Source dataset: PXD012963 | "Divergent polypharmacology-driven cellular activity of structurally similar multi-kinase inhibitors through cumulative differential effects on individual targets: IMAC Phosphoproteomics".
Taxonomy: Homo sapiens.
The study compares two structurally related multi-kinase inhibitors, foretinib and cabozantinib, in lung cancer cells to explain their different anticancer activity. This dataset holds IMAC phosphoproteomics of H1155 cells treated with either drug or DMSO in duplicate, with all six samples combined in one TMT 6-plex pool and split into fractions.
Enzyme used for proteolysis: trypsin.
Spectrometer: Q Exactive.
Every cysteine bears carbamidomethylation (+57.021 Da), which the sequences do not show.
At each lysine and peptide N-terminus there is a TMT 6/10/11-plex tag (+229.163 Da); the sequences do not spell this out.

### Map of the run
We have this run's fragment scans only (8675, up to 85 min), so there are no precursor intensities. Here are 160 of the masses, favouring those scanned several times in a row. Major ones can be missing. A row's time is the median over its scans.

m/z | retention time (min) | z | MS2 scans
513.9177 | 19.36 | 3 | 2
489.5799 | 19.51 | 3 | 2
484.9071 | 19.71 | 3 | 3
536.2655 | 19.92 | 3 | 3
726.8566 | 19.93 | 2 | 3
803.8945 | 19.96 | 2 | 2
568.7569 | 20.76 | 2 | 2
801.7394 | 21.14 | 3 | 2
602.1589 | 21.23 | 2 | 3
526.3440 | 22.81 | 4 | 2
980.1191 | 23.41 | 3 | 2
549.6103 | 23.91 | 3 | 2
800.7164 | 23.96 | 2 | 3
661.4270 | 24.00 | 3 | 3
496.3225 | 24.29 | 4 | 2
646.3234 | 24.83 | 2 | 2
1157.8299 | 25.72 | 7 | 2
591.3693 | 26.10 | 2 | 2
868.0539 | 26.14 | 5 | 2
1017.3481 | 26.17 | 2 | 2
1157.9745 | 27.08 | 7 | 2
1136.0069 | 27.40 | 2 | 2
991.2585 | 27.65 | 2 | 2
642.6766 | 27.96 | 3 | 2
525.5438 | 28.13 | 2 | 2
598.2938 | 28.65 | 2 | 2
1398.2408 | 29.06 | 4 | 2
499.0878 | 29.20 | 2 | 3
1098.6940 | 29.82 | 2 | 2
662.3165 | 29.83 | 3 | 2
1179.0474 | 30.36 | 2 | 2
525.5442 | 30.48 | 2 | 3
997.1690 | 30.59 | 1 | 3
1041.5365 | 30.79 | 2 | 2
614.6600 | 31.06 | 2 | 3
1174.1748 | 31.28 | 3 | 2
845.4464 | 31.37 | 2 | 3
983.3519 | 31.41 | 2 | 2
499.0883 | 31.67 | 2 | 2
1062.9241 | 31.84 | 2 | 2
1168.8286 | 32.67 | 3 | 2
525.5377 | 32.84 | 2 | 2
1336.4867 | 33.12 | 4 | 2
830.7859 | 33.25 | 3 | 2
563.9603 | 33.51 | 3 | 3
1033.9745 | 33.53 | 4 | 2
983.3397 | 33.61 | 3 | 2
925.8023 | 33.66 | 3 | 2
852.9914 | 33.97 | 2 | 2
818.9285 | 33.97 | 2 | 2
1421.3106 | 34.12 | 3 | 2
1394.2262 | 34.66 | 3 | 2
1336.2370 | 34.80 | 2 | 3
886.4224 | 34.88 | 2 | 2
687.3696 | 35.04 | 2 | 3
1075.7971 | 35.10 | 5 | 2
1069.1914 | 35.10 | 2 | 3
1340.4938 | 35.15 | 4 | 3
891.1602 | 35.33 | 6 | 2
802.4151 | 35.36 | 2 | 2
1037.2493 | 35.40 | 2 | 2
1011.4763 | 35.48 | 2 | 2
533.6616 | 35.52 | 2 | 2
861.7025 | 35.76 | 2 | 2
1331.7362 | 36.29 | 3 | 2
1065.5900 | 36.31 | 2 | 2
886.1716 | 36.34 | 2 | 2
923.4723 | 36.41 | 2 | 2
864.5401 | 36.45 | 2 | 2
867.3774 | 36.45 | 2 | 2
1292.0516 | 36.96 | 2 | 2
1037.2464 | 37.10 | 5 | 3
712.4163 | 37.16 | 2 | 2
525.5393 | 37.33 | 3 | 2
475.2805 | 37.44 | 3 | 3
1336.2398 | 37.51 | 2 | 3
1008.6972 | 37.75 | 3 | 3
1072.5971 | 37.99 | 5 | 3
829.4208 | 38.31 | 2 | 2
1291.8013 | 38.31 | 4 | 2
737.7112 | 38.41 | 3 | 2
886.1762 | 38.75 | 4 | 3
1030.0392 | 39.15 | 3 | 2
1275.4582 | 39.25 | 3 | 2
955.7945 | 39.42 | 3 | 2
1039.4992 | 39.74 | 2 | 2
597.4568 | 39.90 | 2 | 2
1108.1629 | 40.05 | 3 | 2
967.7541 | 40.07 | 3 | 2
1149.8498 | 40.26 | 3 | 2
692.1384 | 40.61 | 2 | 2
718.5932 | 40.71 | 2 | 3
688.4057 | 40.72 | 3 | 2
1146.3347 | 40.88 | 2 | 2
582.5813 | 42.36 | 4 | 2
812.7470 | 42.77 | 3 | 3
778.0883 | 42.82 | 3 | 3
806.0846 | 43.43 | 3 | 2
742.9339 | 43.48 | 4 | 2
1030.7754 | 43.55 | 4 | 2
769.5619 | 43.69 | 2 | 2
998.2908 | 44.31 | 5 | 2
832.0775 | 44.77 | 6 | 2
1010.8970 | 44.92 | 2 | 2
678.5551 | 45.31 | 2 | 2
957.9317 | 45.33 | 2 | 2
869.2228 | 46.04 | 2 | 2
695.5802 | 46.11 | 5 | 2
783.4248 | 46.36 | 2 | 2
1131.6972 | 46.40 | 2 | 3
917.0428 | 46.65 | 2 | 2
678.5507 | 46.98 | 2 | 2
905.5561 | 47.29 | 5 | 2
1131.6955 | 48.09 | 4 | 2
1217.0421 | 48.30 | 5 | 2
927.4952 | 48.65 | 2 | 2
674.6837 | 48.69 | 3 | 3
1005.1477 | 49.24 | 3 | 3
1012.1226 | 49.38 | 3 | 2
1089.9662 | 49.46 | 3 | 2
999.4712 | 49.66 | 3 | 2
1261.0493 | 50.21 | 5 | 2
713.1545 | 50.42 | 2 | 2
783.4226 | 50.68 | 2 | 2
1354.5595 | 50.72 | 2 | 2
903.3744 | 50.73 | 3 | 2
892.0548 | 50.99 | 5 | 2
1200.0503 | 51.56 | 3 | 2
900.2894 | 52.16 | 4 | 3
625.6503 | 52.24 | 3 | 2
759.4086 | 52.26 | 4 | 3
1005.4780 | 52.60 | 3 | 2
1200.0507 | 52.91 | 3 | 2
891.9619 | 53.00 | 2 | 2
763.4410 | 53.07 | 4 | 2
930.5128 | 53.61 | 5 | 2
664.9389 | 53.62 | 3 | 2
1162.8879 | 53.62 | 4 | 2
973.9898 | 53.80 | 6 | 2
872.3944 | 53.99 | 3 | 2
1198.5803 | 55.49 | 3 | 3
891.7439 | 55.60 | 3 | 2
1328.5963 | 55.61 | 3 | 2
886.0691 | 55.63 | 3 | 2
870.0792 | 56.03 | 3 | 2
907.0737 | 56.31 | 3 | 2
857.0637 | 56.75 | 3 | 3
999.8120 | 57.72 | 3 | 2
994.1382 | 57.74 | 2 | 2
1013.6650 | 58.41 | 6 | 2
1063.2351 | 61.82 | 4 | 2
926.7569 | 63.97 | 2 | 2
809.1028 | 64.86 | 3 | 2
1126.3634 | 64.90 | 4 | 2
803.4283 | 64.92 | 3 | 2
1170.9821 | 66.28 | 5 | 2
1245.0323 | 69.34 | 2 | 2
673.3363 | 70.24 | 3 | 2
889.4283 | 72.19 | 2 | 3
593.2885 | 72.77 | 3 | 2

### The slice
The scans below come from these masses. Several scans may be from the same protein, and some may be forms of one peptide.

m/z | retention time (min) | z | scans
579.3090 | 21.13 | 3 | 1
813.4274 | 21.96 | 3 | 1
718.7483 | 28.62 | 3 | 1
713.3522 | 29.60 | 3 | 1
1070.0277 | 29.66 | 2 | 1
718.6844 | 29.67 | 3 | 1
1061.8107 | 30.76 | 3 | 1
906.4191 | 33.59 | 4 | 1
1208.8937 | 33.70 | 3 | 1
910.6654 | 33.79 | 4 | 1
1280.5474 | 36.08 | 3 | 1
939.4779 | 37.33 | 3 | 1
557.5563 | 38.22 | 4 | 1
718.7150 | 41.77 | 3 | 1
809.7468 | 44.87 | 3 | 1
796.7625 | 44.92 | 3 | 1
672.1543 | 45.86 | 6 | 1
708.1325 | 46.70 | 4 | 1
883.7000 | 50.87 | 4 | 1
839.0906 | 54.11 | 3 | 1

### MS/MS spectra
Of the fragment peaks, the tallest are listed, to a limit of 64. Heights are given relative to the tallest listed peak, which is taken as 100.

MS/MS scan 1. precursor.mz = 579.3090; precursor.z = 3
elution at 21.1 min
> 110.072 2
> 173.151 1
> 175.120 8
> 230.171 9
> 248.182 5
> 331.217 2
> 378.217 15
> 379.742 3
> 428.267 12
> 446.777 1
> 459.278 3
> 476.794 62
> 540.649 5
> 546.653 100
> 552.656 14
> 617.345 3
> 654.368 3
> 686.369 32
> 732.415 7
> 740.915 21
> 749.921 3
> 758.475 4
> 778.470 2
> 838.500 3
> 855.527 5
First choice: TQSAS(ph)PPPKER, strong
Protein: LINE-1 retrotransposable element ORF1 protein (L1RE1, Q9UN81)
Annotated peaks:
> 110.072 2 "?"
> 173.151 1 "?"
> 175.120 8 "y1"
> 230.171 9 "cleaved tag"
> 248.182 5 "?"
> 331.217 2 "b1"
> 378.217 15 "?"
> 379.742 3 "y4^2+"
> 428.267 12 "y5^2+"
> 446.777 1 "?"
> 459.278 3 "b2"
> 476.794 62 "y6^2+"
> 540.649 5 "?"
> 546.653 100 "precursor-98^3+"
> 552.656 14 "?"
> 617.345 3 "b4"
> 654.368 3 "y10-98^2+"
> 686.369 32 "b5-98"
> 732.415 7 "b10-98^2+"
> 740.915 21 "?"
> 749.921 3 "?"
> 758.475 4 "y4"
> 778.470 2 "internal-PPPKE"
> 838.500 3 "y5-17"
> 855.527 5 "y5"

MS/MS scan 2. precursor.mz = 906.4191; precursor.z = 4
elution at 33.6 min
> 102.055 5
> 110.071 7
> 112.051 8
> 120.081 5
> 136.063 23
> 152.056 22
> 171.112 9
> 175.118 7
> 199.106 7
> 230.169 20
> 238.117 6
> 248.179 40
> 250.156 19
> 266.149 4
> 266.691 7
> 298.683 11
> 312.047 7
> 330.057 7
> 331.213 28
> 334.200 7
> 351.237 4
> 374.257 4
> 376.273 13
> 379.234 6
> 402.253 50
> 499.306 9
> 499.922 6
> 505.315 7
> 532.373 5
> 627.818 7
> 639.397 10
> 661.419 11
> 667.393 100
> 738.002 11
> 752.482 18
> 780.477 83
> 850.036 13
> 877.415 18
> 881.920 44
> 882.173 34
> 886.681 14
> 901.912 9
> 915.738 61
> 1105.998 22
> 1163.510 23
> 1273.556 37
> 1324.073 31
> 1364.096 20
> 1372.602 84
First choice: TAPPALPTGYDS(ph)EEEEESRPMSYDEKR, very weak; TAPPALPT(ph)GYDSEEEEESRPMSYDEKR, very weak; TAPPALPTGYDSEEEEES(ph)RPMSYDEKR, very weak; TAPPALPTGY(ph)DSEEEEESRPMSYDEKR, very weak
Protein: Bromodomain-containing protein 2 (BRD2, P25440), if the peptide is right
Annotated peaks for the leading candidate:
> 102.055 5 "Imm-E"
> 110.071 7 "?"
> 112.051 8 "?"
> 120.081 5 "?"
> 136.063 23 "?"
> 152.056 22 "?"
> 171.112 9 "?"
> 175.118 7 "y1"
> 199.106 7 "?"
> 230.169 20 "cleaved tag"
> 238.117 6 "?"
> 248.179 40 "?"
> 250.156 19 "?"
> 266.149 4 "internal-APP"
> 266.691 7 "y2^2+"
> 298.683 11 "?"
> 312.047 7 "?"
> 330.057 7 "?"
> 331.213 28 "b1"
> 334.200 7 "?"
> 351.237 4 "?"
> 374.257 4 "a2"
> 376.273 13 "?"
> 379.234 6 "internal-PPAL"
> 402.253 50 "b2"
> 499.306 9 "b3"
> 499.922 6 "y10^3+"
> 505.315 7 "?"
> 532.373 5 "y2"
> 627.818 7 "y8^2+"
> 639.397 10 "a5"
> 661.419 11 "y3"
> 667.393 100 "b5"
> 738.002 11 "?"
> 752.482 18 "a6"
> 780.477 83 "b6"
> 850.036 13 "?"
> 877.415 18 "?"
> 881.920 44 "precursor-98^4+"
> 882.173 34 "precursor-98^4+ isotope"
> 886.681 14 "?"
> 901.912 9 "precursor-18^4+"
> 915.738 61 "?"
> 1105.998 22 "?"
> 1163.510 23 "?"
> 1273.556 37 "?"
> 1324.073 31 "?"
> 1364.096 20 "?"
> 1372.602 84 "?"

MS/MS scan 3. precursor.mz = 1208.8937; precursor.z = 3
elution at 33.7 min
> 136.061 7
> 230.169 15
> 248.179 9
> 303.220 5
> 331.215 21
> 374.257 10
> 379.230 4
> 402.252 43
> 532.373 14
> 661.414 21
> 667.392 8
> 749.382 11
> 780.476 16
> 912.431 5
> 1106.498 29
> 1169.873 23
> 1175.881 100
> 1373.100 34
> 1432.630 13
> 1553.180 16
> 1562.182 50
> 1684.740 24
First choice: TAPPALPTGYDS(ph)EEEEESRPMSYDEKR via the M+2 peak, weak; TAPPALPTGYDSEEEEES(ph)RPMSYDEKR via the M+2 peak, very weak
Protein: Bromodomain-containing protein 2 (BRD2, P25440)
Annotated peaks for the leading candidate:
> 136.061 7 "?"
> 230.169 15 "cleaved tag"
> 248.179 9 "?"
> 303.220 5 "a1"
> 331.215 21 "b1"
> 374.257 10 "a2"
> 379.230 4 "internal-PPAL"
> 402.252 43 "b2"
> 532.373 14 "y2"
> 661.414 21 "y3"
> 667.392 8 "b5"
> 749.382 11 "y10^2+"
> 780.476 16 "b6"
> 912.431 5 "?"
> 1106.498 29 "y16-98^2+"
> 1169.873 23 "?"
> 1175.881 100 "?"
> 1373.100 34 "y21-98^2+"
> 1432.630 13 "b24-98^2+"
> 1553.180 16 "?"
> 1562.182 50 "?"
> 1684.740 24 "?"

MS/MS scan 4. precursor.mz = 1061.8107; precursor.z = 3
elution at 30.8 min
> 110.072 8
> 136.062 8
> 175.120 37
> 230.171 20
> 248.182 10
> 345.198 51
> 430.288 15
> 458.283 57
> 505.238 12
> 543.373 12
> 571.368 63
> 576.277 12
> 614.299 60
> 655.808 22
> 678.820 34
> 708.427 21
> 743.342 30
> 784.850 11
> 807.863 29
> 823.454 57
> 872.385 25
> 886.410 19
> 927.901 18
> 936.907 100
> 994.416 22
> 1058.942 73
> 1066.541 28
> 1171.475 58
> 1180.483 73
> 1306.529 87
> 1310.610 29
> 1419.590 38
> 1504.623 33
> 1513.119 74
First choice: DLIHDQDEDEEEEEGQRFYAGGSER via the M+1 peak, very strong
Protein: NSFL1 cofactor p47 (NSFL1C, Q9UNZ2)
Annotated peaks:
> 110.072 8 "Imm-H"
> 136.062 8 "?"
> 175.120 37 "y1"
> 230.171 20 "cleaved tag"
> 248.182 10 "?"
> 345.198 51 "b1"
> 430.288 15 "a2"
> 458.283 57 "b2"
> 505.238 12 "y5"
> 543.373 12 "a3"
> 571.368 63 "b3"
> 576.277 12 "y6"
> 614.299 60 "y11^2+"
> 655.808 22 "b9^2+"
> 678.820 34 "y12^2+"
> 708.427 21 "b4"
> 743.342 30 "y13^2+"
> 784.850 11 "b11^2+"
> 807.863 29 "y14^2+"
> 823.454 57 "b5"
> 872.385 25 "y15^2+"
> 886.410 19 "y8"
> 927.901 18 "y16-18^2+"
> 936.907 100 "y16^2+"
> 994.416 22 "y17^2+"
> 1058.942 73 "y18^2+"
> 1066.541 28 "b7"
> 1171.475 58 "y20-18^2+"
> 1180.483 73 "y20^2+"
> 1306.529 87 "y22^2+"
> 1310.610 29 "b9"
> 1419.590 38 "?"
> 1504.623 33 "?"
> 1513.119 74 "?"

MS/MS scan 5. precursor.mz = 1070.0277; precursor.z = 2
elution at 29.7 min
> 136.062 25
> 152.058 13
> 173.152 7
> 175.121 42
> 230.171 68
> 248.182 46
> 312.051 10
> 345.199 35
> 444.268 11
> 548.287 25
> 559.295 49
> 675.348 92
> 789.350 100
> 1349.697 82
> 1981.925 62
First choice: DVDDDGEEKELMER via the M+1 peak, strong
Protein: ATP-binding cassette sub-family F member 1 (ABCF1, Q8NE71)
Annotated peaks:
> 136.062 25 "?"
> 152.058 13 "?"
> 173.152 7 "?"
> 175.121 42 "y1"
> 230.171 68 "cleaved tag"
> 248.182 46 "?"
> 312.051 10 "?"
> 345.199 35 "b1"
> 444.268 11 "b2"
> 548.287 25 "y4"
> 559.295 49 "b3"
> 675.348 92 "y9^2+"
> 789.350 100 "b5"
> 1349.697 82 "y9"
> 1981.925 62 "?"

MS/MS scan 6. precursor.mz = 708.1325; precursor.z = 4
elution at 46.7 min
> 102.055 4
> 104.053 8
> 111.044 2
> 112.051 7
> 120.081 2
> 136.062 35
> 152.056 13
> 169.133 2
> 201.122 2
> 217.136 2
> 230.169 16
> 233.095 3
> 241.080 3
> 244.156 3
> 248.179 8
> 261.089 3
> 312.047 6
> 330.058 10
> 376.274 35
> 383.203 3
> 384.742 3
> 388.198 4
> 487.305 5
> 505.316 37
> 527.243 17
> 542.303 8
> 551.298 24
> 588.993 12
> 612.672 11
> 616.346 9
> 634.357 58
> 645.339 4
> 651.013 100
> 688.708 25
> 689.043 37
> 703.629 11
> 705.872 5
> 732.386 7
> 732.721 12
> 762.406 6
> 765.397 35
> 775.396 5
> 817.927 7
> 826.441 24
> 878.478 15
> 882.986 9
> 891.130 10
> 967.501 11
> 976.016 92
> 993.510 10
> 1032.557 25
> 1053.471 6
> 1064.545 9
First choice: MREEYDKIQIADLMEEK via the M+1 peak, very strong
Protein: Gamma-interferon-inducible protein 16 (IFI16, Q16666)
Annotated peaks:
> 102.055 4 "Imm-E"
> 104.053 8 "Imm-M"
> 111.044 2 "?"
> 112.051 7 "?"
> 120.081 2 "?"
> 136.062 35 "?"
> 152.056 13 "?"
> 169.133 2 "?"
> 201.122 2 "?"
> 217.136 2 "?"
> 230.169 16 "cleaved tag"
> 233.095 3 "internal-ME-28"
> 241.080 3 "?"
> 244.156 3 "y2-18^2+"
> 248.179 8 "?"
> 261.089 3 "internal-ME"
> 312.047 6 "?"
> 330.058 10 "?"
> 376.274 35 "y1"
> 383.203 3 "y4^2+"
> 384.742 3 "?"
> 388.198 4 "b4^2+"
> 487.305 5 "y2-18"
> 505.316 37 "y2"
> 527.243 17 "b6^2+"
> 542.303 8 "?"
> 551.298 24 "b9^3+"
> 588.993 12 "b10^3+"
> 612.672 11 "b11^3+"
> 616.346 9 "y3-18"
> 634.357 58 "y3"
> 645.339 4 "?"
> 651.013 100 "b12^3+"
> 688.708 25 "b13^3+"
> 689.043 37 "b13^3+ isotope"
> 703.629 11 "precursor-17^4+"
> 705.872 5 "b7^2+"
> 732.386 7 "b14^3+"
> 732.721 12 "b14^3+ isotope"
> 762.406 6 "?"
> 765.397 35 "y4"
> 775.396 5 "b4"
> 817.927 7 "b9-17^2+"
> 826.441 24 "b9^2+"
> 878.478 15 "y5"
> 882.986 9 "b10^2+"
> 891.130 10 "?"
> 967.501 11 "b12-17^2+"
> 976.016 92 "b12^2+"
> 993.510 10 "y6"
> 1032.557 25 "b13^2+"
> 1053.471 6 "?"
> 1064.545 9 "y7"

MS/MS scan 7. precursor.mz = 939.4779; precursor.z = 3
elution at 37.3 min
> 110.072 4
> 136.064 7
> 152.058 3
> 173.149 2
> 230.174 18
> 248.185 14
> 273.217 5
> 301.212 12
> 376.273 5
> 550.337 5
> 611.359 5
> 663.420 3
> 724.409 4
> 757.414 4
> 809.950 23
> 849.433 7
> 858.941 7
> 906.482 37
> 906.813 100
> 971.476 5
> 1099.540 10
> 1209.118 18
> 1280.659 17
First choice: APEAAVSEDGKS(ph)DDELLSSK via the M+1 peak, strong
Protein: Neuron navigator 1 (NAV1, Q8NEY1)
Annotated peaks:
> 110.072 4 "?"
> 136.064 7 "?"
> 152.058 3 "?"
> 173.149 2 "?"
> 230.174 18 "?"
> 248.185 14 "?"
> 273.217 5 "?"
> 301.212 12 "?"
> 376.273 5 "y1"
> 550.337 5 "y3"
> 611.359 5 "?"
> 663.420 3 "y4"
> 724.409 4 "?"
> 757.414 4 "b11^2+"
> 809.950 23 "y11-98^2+"
> 849.433 7 "b13-98^2+"
> 858.941 7 "y11^2+"
> 906.482 37 "precursor-98^3+"
> 906.813 100 "precursor-98^3+ isotope"
> 971.476 5 "b15-98^2+"
> 1099.540 10 "b9"
> 1209.118 18 "y19-98^2+"
> 1280.659 17 "?"

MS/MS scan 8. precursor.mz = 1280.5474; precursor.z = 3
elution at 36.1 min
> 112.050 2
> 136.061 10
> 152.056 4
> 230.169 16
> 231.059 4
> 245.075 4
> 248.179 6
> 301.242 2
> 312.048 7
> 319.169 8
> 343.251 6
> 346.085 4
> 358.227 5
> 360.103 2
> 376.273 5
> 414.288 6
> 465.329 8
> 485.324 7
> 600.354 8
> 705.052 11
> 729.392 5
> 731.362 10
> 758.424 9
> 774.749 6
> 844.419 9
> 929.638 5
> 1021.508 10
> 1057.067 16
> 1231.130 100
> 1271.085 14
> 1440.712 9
First choice: no peptide assigned

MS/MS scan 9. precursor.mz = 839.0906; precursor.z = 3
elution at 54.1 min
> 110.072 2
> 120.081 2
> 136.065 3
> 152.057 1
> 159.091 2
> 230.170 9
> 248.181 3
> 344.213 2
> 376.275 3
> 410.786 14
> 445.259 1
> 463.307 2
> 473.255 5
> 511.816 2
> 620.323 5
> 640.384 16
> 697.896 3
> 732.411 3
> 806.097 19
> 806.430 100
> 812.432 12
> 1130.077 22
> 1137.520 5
First choice: NEFWFS(ph)DGSLSDKSK via the M+1 peak, very strong
Protein: Signal-induced proliferation-associated 1-like protein 2 (SIPA1L2, Q9P2F8)
Annotated peaks:
> 110.072 2 "?"
> 120.081 2 "Imm-F"
> 136.065 3 "?"
> 152.057 1 "?"
> 159.091 2 "Imm-W"
> 230.170 9 "cleaved tag"
> 248.181 3 "?"
> 344.213 2 "b1"
> 376.275 3 "y1"
> 410.786 14 "y3^2+"
> 445.259 1 "a2"
> 463.307 2 "y2"
> 473.255 5 "b2"
> 511.816 2 "y5^2+"
> 620.323 5 "b3"
> 640.384 16 "y8^2+"
> 697.896 3 "y9^2+"
> 732.411 3 "y10-98^2+"
> 806.097 19 "precursor-98^3+"
> 806.430 100 "precursor-98^3+ isotope"
> 812.432 12 "?"
> 1130.077 22 "?"
> 1137.520 5 "b7-98"

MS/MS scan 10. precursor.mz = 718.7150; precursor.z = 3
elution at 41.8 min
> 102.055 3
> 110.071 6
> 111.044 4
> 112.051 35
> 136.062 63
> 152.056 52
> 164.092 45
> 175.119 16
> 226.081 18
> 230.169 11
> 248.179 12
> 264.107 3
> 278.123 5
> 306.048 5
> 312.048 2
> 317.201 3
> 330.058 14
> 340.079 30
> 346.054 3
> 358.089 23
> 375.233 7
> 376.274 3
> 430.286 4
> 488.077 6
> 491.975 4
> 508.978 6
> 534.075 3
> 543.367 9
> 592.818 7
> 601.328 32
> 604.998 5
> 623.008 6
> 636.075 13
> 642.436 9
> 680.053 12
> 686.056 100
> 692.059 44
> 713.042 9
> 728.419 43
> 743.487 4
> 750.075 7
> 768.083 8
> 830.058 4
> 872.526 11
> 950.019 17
First choice: SLLVTELGSSRT(ph)PETVR, strong; SLLVTELGSS(ph)RTPETVR, very weak
Protein: Inositol monophosphatase 1 (IMPA1, P29218)
Annotated peaks for the leading candidate:
> 102.055 3 "Imm-E"
> 110.071 6 "?"
> 111.044 4 "?"
> 112.051 35 "?"
> 136.062 63 "?"
> 152.056 52 "?"
> 164.092 45 "?"
> 175.119 16 "y1"
> 226.081 18 "?"
> 230.169 11 "cleaved tag"
> 248.179 12 "?"
> 264.107 3 "?"
> 278.123 5 "?"
> 306.048 5 "?"
> 312.048 2 "?"
> 317.201 3 "b1"
> 330.058 14 "?"
> 340.079 30 "?"
> 346.054 3 "?"
> 358.089 23 "?"
> 375.233 7 "y3"
> 376.274 3 "?"
> 430.286 4 "b2"
> 488.077 6 "?"
> 491.975 4 "?"
> 508.978 6 "?"
> 534.075 3 "?"
> 543.367 9 "b3"
> 592.818 7 "y11-98^2+"
> 601.328 32 "y5"
> 604.998 5 "?"
> 623.008 6 "?"
> 636.075 13 "?"
> 642.436 9 "b4"
> 680.053 12 "?"
> 686.056 100 "precursor-98^3+"
> 692.059 44 "?"
> 713.042 9 "precursor-17^3+"
> 728.419 43 "b12-98^2+"
> 743.487 4 "b5"
> 750.075 7 "?"
> 768.083 8 "?"
> 830.058 4 "?"
> 872.526 11 "b6"
> 950.019 17 "?"

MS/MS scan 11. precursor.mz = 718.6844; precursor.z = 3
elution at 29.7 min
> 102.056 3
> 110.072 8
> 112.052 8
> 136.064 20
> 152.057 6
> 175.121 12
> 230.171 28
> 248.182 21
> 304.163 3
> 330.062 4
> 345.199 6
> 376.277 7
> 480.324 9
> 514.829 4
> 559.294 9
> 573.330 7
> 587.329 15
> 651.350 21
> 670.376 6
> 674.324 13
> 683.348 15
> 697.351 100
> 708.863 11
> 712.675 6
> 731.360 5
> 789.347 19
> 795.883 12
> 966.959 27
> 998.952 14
First choice: DVDDDGEEKELM(ox)ER, very strong
Protein: ATP-binding cassette sub-family F member 1 (ABCF1, Q8NE71)
Annotated peaks:
> 102.056 3 "Imm-E"
> 110.072 8 "?"
> 112.052 8 "?"
> 136.064 20 "?"
> 152.057 6 "?"
> 175.121 12 "y1"
> 230.171 28 "cleaved tag"
> 248.182 21 "?"
> 304.163 3 "y2"
> 330.062 4 "?"
> 345.199 6 "b1"
> 376.277 7 "?"
> 480.324 9 "?"
> 514.829 4 "?"
> 559.294 9 "b3"
> 573.330 7 "?"
> 587.329 15 "?"
> 651.350 21 "y9-64^2+"
> 670.376 6 "?"
> 674.324 13 "b4"
> 683.348 15 "y9^2+"
> 697.351 100 "precursor-64^3+"
> 708.863 11 "?"
> 712.675 6 "precursor-18^3+"
> 731.360 5 "b9^2+"
> 789.347 19 "b5"
> 795.883 12 "b10^2+"
> 966.959 27 "?"
> 998.952 14 "?"

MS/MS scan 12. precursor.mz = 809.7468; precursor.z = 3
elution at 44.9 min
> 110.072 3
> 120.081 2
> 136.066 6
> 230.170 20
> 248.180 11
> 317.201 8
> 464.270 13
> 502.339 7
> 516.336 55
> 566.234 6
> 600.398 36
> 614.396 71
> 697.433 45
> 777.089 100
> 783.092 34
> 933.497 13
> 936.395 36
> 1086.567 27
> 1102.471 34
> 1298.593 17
First choice: SFPIKPVPS(ph)PSWSGSCR, strong
Protein: Sentrin-specific protease 1 (SENP1, Q9P0U3)
Annotated peaks:
> 110.072 3 "?"
> 120.081 2 "Imm-F"
> 136.066 6 "?"
> 230.170 20 "cleaved tag"
> 248.180 11 "?"
> 317.201 8 "b1"
> 464.270 13 "b2"
> 502.339 7 "?"
> 516.336 55 "b5^2+"
> 566.234 6 "y5"
> 600.398 36 "?"
> 614.396 71 "b7^2+"
> 697.433 45 "b9-98^2+"
> 777.089 100 "precursor-98^3+"
> 783.092 34 "?"
> 933.497 13 "y15-98^2+"
> 936.395 36 "y8"
> 1086.567 27 "?"
> 1102.471 34 "y10-98"
> 1298.593 17 "y12-98"

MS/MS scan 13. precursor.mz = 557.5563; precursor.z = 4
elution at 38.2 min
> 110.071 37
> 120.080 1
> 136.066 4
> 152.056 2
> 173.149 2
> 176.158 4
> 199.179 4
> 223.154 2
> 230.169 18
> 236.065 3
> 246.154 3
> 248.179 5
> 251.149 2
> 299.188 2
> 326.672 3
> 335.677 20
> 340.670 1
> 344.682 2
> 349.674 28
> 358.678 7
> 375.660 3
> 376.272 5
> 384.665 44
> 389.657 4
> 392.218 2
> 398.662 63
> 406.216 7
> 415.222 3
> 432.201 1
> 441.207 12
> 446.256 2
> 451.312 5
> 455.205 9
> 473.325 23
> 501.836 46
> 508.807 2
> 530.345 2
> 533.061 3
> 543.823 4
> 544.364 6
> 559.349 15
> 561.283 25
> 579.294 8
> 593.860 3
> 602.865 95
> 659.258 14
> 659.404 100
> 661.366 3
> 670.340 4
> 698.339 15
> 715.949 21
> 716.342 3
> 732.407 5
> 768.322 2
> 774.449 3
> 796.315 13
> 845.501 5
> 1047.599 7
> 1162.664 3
First choice: S(ph)FDHLISDTKAPK via the M+1 peak, very strong
Protein: Neurofibromin (NF1, P21359)
Annotated peaks:
> 110.071 37 "Imm-H"
> 120.080 1 "Imm-F"
> 136.066 4 "?"
> 152.056 2 "?"
> 173.149 2 "?"
> 176.158 4 "?"
> 199.179 4 "?"
> 223.154 2 "internal-HL-28"
> 230.169 18 "cleaved tag"
> 236.065 3 "?"
> 246.154 3 "?"
> 248.179 5 "?"
> 251.149 2 "internal-HL"
> 299.188 2 "?"
> 326.672 3 "?"
> 335.677 20 "?"
> 340.670 1 "?"
> 344.682 2 "?"
> 349.674 28 "b4-98^2+"
> 358.678 7 "?"
> 375.660 3 "?"
> 376.272 5 "y1"
> 384.665 44 "?"
> 389.657 4 "b4-18^2+"
> 392.218 2 "?"
> 398.662 63 "b4^2+"
> 406.216 7 "b5-98^2+"
> 415.222 3 "?"
> 432.201 1 "?"
> 441.207 12 "?"
> 446.256 2 "b2-98"
> 451.312 5 "y4^2+"
> 455.205 9 "b5^2+"
> 473.325 23 "y2"
> 501.836 46 "y5^2+"
> 508.807 2 "?"
> 530.345 2 "internal-TKA"
> 533.061 3 "?"
> 543.823 4 "?"
> 544.364 6 "y3"
> 559.349 15 "y6^2+"
> 561.283 25 "b3-98"
> 579.294 8 "?"
> 593.860 3 "y7-18^2+"
> 602.865 95 "y7^2+"
> 659.258 14 "b3"
> 659.404 100 "y8^2+"
> 661.366 3 "internal-SDTK"
> 670.340 4 "?"
> 698.339 15 "b4-98"
> 715.949 21 "y9^2+"
> 716.342 3 "?"
> 732.407 5 "?"
> 768.322 2 "a4"
> 774.449 3 "?"
> 796.315 13 "b4"
> 845.501 5 "?"
> 1047.599 7 "?"
> 1162.664 3 "?"

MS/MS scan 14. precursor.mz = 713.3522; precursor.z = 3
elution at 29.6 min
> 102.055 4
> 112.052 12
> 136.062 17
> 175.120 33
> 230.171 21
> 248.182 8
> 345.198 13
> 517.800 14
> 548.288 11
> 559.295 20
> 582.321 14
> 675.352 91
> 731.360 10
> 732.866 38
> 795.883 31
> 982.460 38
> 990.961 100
Against scan 11, the neutral mass is about 16.00 Da lighter. The peaks in common include that scan's b1, b3, b9^2+, b10^2+ and y1. Moved by the same mass, divided by the ion's charge: scan 11's y9^2+ to 675.352.
First choice: DVDDDGEEKELMER, very strong
Protein: ATP-binding cassette sub-family F member 1 (ABCF1, Q8NE71)
Annotated peaks:
> 102.055 4 "Imm-E"
> 112.052 12 "?"
> 136.062 17 "?"
> 175.120 33 "y1"
> 230.171 21 "cleaved tag"
> 248.182 8 "?"
> 345.198 13 "b1"
> 517.800 14 "y6^2+"
> 548.288 11 "y4"
> 559.295 20 "b3"
> 582.321 14 "y7^2+"
> 675.352 91 "y9^2+"
> 731.360 10 "b9^2+"
> 732.866 38 "y10^2+"
> 795.883 31 "b10^2+"
> 982.460 38 "b13^2+"
> 990.961 100 "?"

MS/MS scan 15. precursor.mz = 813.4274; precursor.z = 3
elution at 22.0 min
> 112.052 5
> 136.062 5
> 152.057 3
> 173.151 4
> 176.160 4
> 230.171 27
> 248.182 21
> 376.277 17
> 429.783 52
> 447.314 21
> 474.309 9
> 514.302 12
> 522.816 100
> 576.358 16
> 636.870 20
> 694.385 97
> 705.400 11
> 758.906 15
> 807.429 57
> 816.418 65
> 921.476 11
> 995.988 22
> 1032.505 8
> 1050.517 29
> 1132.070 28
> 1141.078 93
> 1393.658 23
First choice: RKDADVEDEDTEEAK via the M+1 peak, very strong
Protein: RNA helicase aquarius (AQR, O60306)
Annotated peaks:
> 112.052 5 "?"
> 136.062 5 "?"
> 152.057 3 "?"
> 173.151 4 "?"
> 176.160 4 "?"
> 230.171 27 "cleaved tag"
> 248.182 21 "?"
> 376.277 17 "y1"
> 429.783 52 "b3^2+"
> 447.314 21 "y2"
> 474.309 9 "?"
> 514.302 12 "b5-17^2+"
> 522.816 100 "b5^2+"
> 576.358 16 "y3"
> 636.870 20 "b7^2+"
> 694.385 97 "b8^2+"
> 705.400 11 "y4"
> 758.906 15 "b9^2+"
> 807.429 57 "?"
> 816.418 65 "b10^2+"
> 921.476 11 "y6"
> 995.988 22 "b13^2+"
> 1032.505 8 "y7-18"
> 1050.517 29 "y7"
> 1132.070 28 "?"
> 1141.078 93 "?"
> 1393.658 23 "y10"

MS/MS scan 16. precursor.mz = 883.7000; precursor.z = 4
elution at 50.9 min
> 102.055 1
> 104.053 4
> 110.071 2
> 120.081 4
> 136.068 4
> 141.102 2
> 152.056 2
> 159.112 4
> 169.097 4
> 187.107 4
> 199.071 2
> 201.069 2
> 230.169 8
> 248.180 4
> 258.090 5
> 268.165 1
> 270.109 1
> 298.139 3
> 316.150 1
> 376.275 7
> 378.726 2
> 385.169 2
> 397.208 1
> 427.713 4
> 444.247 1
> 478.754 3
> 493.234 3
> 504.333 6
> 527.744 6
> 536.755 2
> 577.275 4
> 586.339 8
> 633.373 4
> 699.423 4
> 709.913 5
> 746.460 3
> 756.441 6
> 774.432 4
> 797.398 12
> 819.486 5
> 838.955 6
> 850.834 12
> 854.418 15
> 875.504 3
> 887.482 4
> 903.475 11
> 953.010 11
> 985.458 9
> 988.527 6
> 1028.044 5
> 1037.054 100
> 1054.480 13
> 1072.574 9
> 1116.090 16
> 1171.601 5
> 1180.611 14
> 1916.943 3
First choice: TSS(ph)VLGMSVESAPAVEEEKGEELEQK via the M+1 peak, weak; TS(ph)SVLGMSVESAPAVEEEKGEELEQK via the M+1 peak, very weak; T(ph)SSVLGMSVESAPAVEEEKGEELEQK via the M+1 peak, very weak
Protein: TP53-binding protein 1 (TP53BP1, Q12888)
Annotated peaks for the leading candidate:
> 102.055 1 "Imm-E"
> 104.053 4 "Imm-M"
> 110.071 2 "?"
> 120.081 4 "?"
> 136.068 4 "?"
> 141.102 2 "internal-AP-28"
> 152.056 2 "?"
> 159.112 4 "internal-SV-28"
> 169.097 4 "internal-AP"
> 187.107 4 "internal-SV"
> 199.071 2 "?"
> 201.069 2 "?"
> 230.169 8 "cleaved tag"
> 248.180 4 "?"
> 258.090 5 "?"
> 268.165 1 "internal-PAV"
> 270.109 1 "?"
> 298.139 3 "internal-SVE-18"
> 316.150 1 "internal-SVE"
> 376.275 7 "y1"
> 378.726 2 "?"
> 385.169 2 "internal-ESAP"
> 397.208 1 "internal-PAVE"
> 427.713 4 "?"
> 444.247 1 "?"
> 478.754 3 "?"
> 493.234 3 "?"
> 504.333 6 "y2"
> 527.744 6 "?"
> 536.755 2 "?"
> 577.275 4 "?"
> 586.339 8 "b4-98"
> 633.373 4 "y3"
> 699.423 4 "b5-98"
> 709.913 5 "y8^2+"
> 746.460 3 "y4"
> 756.441 6 "b6-98"
> 774.432 4 "y9^2+"
> 797.398 12 "b5"
> 819.486 5 "?"
> 838.955 6 "y10^2+"
> 850.834 12 "?"
> 854.418 15 "b6"
> 875.504 3 "y5"
> 887.482 4 "b7-98"
> 903.475 11 "y11^2+"
> 953.010 11 "y12^2+"
> 985.458 9 "b7"
> 988.527 6 "y13^2+"
> 1028.044 5 "y14-18^2+"
> 1037.054 100 "y14^2+"
> 1054.480 13 "b8-18"
> 1072.574 9 "y15^2+"
> 1116.090 16 "y16^2+"
> 1171.601 5 "y17-18^2+"
> 1180.611 14 "y17^2+"
> 1916.943 3 "?"

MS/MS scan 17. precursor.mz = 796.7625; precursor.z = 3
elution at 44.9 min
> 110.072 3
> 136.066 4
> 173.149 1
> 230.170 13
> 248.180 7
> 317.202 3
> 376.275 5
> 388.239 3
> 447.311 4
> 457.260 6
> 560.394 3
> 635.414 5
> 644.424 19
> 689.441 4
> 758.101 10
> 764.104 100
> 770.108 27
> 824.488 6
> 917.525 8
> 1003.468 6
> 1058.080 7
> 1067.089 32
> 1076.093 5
First choice: SAS(ph)WGSTDQLKEIAK, very strong
Protein: Protein FAM117B (FAM117B, Q6P1L5)
Annotated peaks:
> 110.072 3 "?"
> 136.066 4 "?"
> 173.149 1 "?"
> 230.170 13 "cleaved tag"
> 248.180 7 "?"
> 317.202 3 "b1"
> 376.275 5 "y1"
> 388.239 3 "b2"
> 447.311 4 "y2"
> 457.260 6 "b3-98"
> 560.394 3 "y3"
> 635.414 5 "y7-18^2+"
> 644.424 19 "y7^2+"
> 689.441 4 "y4"
> 758.101 10 "?"
> 764.104 100 "precursor-98^3+"
> 770.108 27 "?"
> 824.488 6 "y11^2+"
> 917.525 8 "y12^2+"
> 1003.468 6 "b8-98"
> 1058.080 7 "?"
> 1067.089 32 "?"
> 1076.093 5 "?"

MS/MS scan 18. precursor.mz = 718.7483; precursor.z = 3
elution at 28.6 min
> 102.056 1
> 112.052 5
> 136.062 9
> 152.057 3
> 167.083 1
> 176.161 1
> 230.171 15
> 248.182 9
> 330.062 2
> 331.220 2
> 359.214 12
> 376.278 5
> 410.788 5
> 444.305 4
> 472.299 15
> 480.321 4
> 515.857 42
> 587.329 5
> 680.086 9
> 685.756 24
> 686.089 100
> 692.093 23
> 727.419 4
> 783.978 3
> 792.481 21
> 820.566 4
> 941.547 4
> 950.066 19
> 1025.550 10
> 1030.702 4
First choice: EIPSATQS(ph)PISKK via the M+1 peak, moderate; EIPSAT(ph)QSPISKK via the M+1 peak, very weak
Protein: Myb-binding protein 1A (MYBBP1A, Q9BQG0), if the peptide is right
Annotated peaks for the leading candidate:
> 102.056 1 "Imm-E"
> 112.052 5 "?"
> 136.062 9 "?"
> 152.057 3 "?"
> 167.083 1 "?"
> 176.161 1 "?"
> 230.171 15 "cleaved tag"
> 248.182 9 "?"
> 330.062 2 "?"
> 331.220 2 "a1"
> 359.214 12 "b1"
> 376.278 5 "y1"
> 410.788 5 "y3^2+"
> 444.305 4 "a2"
> 472.299 15 "b2"
> 480.321 4 "?"
> 515.857 42 "y5^2+"
> 587.329 5 "?"
> 680.086 9 "?"
> 685.756 24 "precursor-98^3+"
> 686.089 100 "precursor-98^3+ isotope"
> 692.093 23 "?"
> 727.419 4 "b5"
> 783.978 3 "?"
> 792.481 21 "y11-98^2+"
> 820.566 4 "y3"
> 941.547 4 "?"
> 950.066 19 "?"
> 1025.550 10 "b8-98"
> 1030.702 4 "y5"

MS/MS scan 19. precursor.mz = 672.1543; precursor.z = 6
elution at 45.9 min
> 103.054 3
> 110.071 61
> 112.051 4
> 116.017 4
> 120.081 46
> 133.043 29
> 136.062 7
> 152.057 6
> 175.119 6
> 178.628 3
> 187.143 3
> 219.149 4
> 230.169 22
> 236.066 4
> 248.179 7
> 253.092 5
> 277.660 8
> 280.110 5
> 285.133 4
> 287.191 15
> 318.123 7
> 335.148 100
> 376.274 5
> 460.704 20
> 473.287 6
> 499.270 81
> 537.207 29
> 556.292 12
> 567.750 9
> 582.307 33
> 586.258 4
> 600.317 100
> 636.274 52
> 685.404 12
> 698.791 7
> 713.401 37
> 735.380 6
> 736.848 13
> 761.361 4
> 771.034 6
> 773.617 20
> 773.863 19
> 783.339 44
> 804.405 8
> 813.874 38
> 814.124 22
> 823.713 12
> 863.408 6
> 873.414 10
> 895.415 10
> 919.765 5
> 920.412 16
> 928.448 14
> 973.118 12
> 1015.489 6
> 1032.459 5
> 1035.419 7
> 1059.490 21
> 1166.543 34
First choice: GPDTLCFDKDEFM(ox)KEDFDVDHFVSDCR, very strong
Protein: Conserved oligomeric Golgi complex subunit 2 (COG2, Q14746)
Annotated peaks:
> 103.054 3 "?"
> 110.071 61 "Imm-H"
> 112.051 4 "?"
> 116.017 4 "?"
> 120.081 46 "Imm-F"
> 133.043 29 "Imm-C(cam)"
> 136.062 7 "?"
> 152.057 6 "?"
> 175.119 6 "y1"
> 178.628 3 "?"
> 187.143 3 "?"
> 219.149 4 "?"
> 230.169 22 "cleaved tag"
> 236.066 4 "?"
> 248.179 7 "?"
> 253.092 5 "internal-DH"
> 277.660 8 "?"
> 280.110 5 "?"
> 285.133 4 "internal-HF"
> 287.191 15 "b1"
> 318.123 7 "y2-17"
> 335.148 100 "y2"
> 376.274 5 "?"
> 460.704 20 "y7^2+"
> 473.287 6 "internal-DK"
> 499.270 81 "b3"
> 537.207 29 "y4"
> 556.292 12 "?"
> 567.750 9 "y9^2+"
> 582.307 33 "b4-18"
> 586.258 4 "?"
> 600.317 100 "b4"
> 636.274 52 "y5"
> 685.404 12 "a5"
> 698.791 7 "y11^2+"
> 713.401 37 "b5"
> 735.380 6 "internal-FDKD"
> 736.848 13 "?"
> 761.361 4 "?"
> 771.034 6 "?"
> 773.617 20 "?"
> 773.863 19 "?"
> 783.339 44 "y6"
> 804.405 8 "b10^2+"
> 813.874 38 "?"
> 814.124 22 "?"
> 823.713 12 "?"
> 863.408 6 "?"
> 873.414 10 "?"
> 895.415 10 "?"
> 919.765 5 "?"
> 920.412 16 "y7"
> 928.448 14 "?"
> 973.118 12 "?"
> 1015.489 6 "?"
> 1032.459 5 "?"
> 1035.419 7 "y8"
> 1059.490 21 "?"
> 1166.543 34 "?"

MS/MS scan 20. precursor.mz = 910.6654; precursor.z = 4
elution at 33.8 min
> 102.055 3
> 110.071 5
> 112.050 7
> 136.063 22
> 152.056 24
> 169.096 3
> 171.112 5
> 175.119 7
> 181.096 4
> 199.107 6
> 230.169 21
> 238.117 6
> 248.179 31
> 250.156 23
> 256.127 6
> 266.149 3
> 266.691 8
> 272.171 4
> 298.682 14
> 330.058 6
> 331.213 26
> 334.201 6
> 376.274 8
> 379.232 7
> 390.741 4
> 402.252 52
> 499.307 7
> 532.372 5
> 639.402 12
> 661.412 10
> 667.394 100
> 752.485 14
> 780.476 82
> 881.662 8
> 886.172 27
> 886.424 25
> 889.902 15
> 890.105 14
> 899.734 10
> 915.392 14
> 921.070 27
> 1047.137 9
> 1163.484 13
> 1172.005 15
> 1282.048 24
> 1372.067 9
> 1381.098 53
First choice: TAPPALPTGYDS(ph)EEEEESRPM(ox)SYDEKR via the M+1 peak, moderate; TAPPALPTGYDSEEEEESRPM(ox)S(ph)YDEKR via the M+1 peak, very weak; TAPPALPTGYDSEEEEES(ph)RPM(ox)SYDEKR via the M+1 peak, very weak
Protein: Bromodomain-containing protein 2 (BRD2, P25440)
Annotated peaks for the leading candidate:
> 102.055 3 "Imm-E"
> 110.071 5 "?"
> 112.050 7 "?"
> 136.063 22 "?"
> 152.056 24 "?"
> 169.096 3 "internal-AP"
> 171.112 5 "internal-PT-28"
> 175.119 7 "y1"
> 181.096 4 "internal-PT-18"
> 199.107 6 "internal-PT"
> 230.169 21 "cleaved tag"
> 238.117 6 "internal-PTG-18"
> 248.179 31 "?"
> 250.156 23 "?"
> 256.127 6 "internal-PTG"
> 266.149 3 "internal-APP"
> 266.691 8 "y2^2+"
> 272.171 4 "?"
> 298.682 14 "?"
> 330.058 6 "?"
> 331.213 26 "b1"
> 334.201 6 "?"
> 376.274 8 "?"
> 379.232 7 "internal-PPAL"
> 390.741 4 "?"
> 402.252 52 "b2"
> 499.307 7 "b3"
> 532.372 5 "y2"
> 639.402 12 "a5"
> 661.412 10 "y3"
> 667.394 100 "b5"
> 752.485 14 "a6"
> 780.476 82 "b6"
> 881.662 8 "?"
> 886.172 27 "?"
> 886.424 25 "y12^2+"
> 889.902 15 "?"
> 890.105 14 "?"
> 899.734 10 "?"
> 915.392 14 "?"
> 921.070 27 "?"
> 1047.137 9 "?"
> 1163.484 13 "y16^2+"
> 1172.005 15 "y17-98^2+"
> 1282.048 24 "y19-98^2+"
> 1372.067 9 "?"
> 1381.098 53 "y21-98^2+"

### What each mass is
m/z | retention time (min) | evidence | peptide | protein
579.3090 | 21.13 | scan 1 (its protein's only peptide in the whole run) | TQSAS(ph)PPPKER | L1RE1 (rests on one peptide)
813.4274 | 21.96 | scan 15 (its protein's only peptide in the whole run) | RKDADVEDEDTEEAK via the M+1 peak | AQR (rests on one peptide)
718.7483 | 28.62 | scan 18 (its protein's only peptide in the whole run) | EIPSATQS(ph)PISKK via the M+1 peak (uncertain) | MYBBP1A, if the peptide is right (rests on one peptide)
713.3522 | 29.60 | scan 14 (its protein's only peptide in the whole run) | DVDDDGEEKELMER | ABCF1 (rests on one peptide)
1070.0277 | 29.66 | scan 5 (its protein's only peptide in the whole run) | DVDDDGEEKELMER via the M+1 peak | ABCF1 (rests on one peptide)
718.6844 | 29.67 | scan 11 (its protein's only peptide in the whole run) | DVDDDGEEKELM(ox)ER | ABCF1 (rests on one peptide)
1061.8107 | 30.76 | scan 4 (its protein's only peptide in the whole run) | DLIHDQDEDEEEEEGQRFYAGGSER via the M+1 peak | NSFL1C (rests on one peptide)
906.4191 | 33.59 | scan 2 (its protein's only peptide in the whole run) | TAPPALPTGYDS(ph)EEEEESRPMSYDEKR (only a guess) | BRD2, if the peptide is right (rests on one peptide)
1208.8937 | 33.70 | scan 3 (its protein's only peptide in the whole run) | TAPPALPTGYDS(ph)EEEEESRPMSYDEKR via the M+2 peak (site uncertain) | BRD2 (rests on one peptide)
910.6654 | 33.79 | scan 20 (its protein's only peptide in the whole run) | TAPPALPTGYDS(ph)EEEEESRPM(ox)SYDEKR via the M+1 peak (site uncertain) | BRD2 (rests on one peptide)
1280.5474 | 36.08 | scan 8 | unassigned | -
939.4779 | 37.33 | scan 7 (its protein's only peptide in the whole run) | APEAAVSEDGKS(ph)DDELLSSK via the M+1 peak | NAV1 (rests on one peptide)
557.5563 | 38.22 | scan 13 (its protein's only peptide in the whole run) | S(ph)FDHLISDTKAPK via the M+1 peak | NF1 (rests on one peptide)
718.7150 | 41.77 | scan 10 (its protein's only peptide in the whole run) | SLLVTELGSSRT(ph)PETVR (site uncertain) | IMPA1 (rests on one peptide)
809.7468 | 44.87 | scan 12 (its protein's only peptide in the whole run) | SFPIKPVPS(ph)PSWSGSCR | SENP1 (rests on one peptide)
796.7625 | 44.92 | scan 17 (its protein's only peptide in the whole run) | SAS(ph)WGSTDQLKEIAK | FAM117B (rests on one peptide)
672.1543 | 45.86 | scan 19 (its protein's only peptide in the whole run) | GPDTLCFDKDEFM(ox)KEDFDVDHFVSDCR | COG2 (rests on one peptide)
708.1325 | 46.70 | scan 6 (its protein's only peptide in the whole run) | MREEYDKIQIADLMEEK via the M+1 peak | IFI16 (rests on one peptide)
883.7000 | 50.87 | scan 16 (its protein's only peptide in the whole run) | TSS(ph)VLGMSVESAPAVEEEKGEELEQK via the M+1 peak (site uncertain) | TP53BP1 (rests on one peptide)
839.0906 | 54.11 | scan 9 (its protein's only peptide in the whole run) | NEFWFS(ph)DGSLSDKSK via the M+1 peak | SIPA1L2 (rests on one peptide)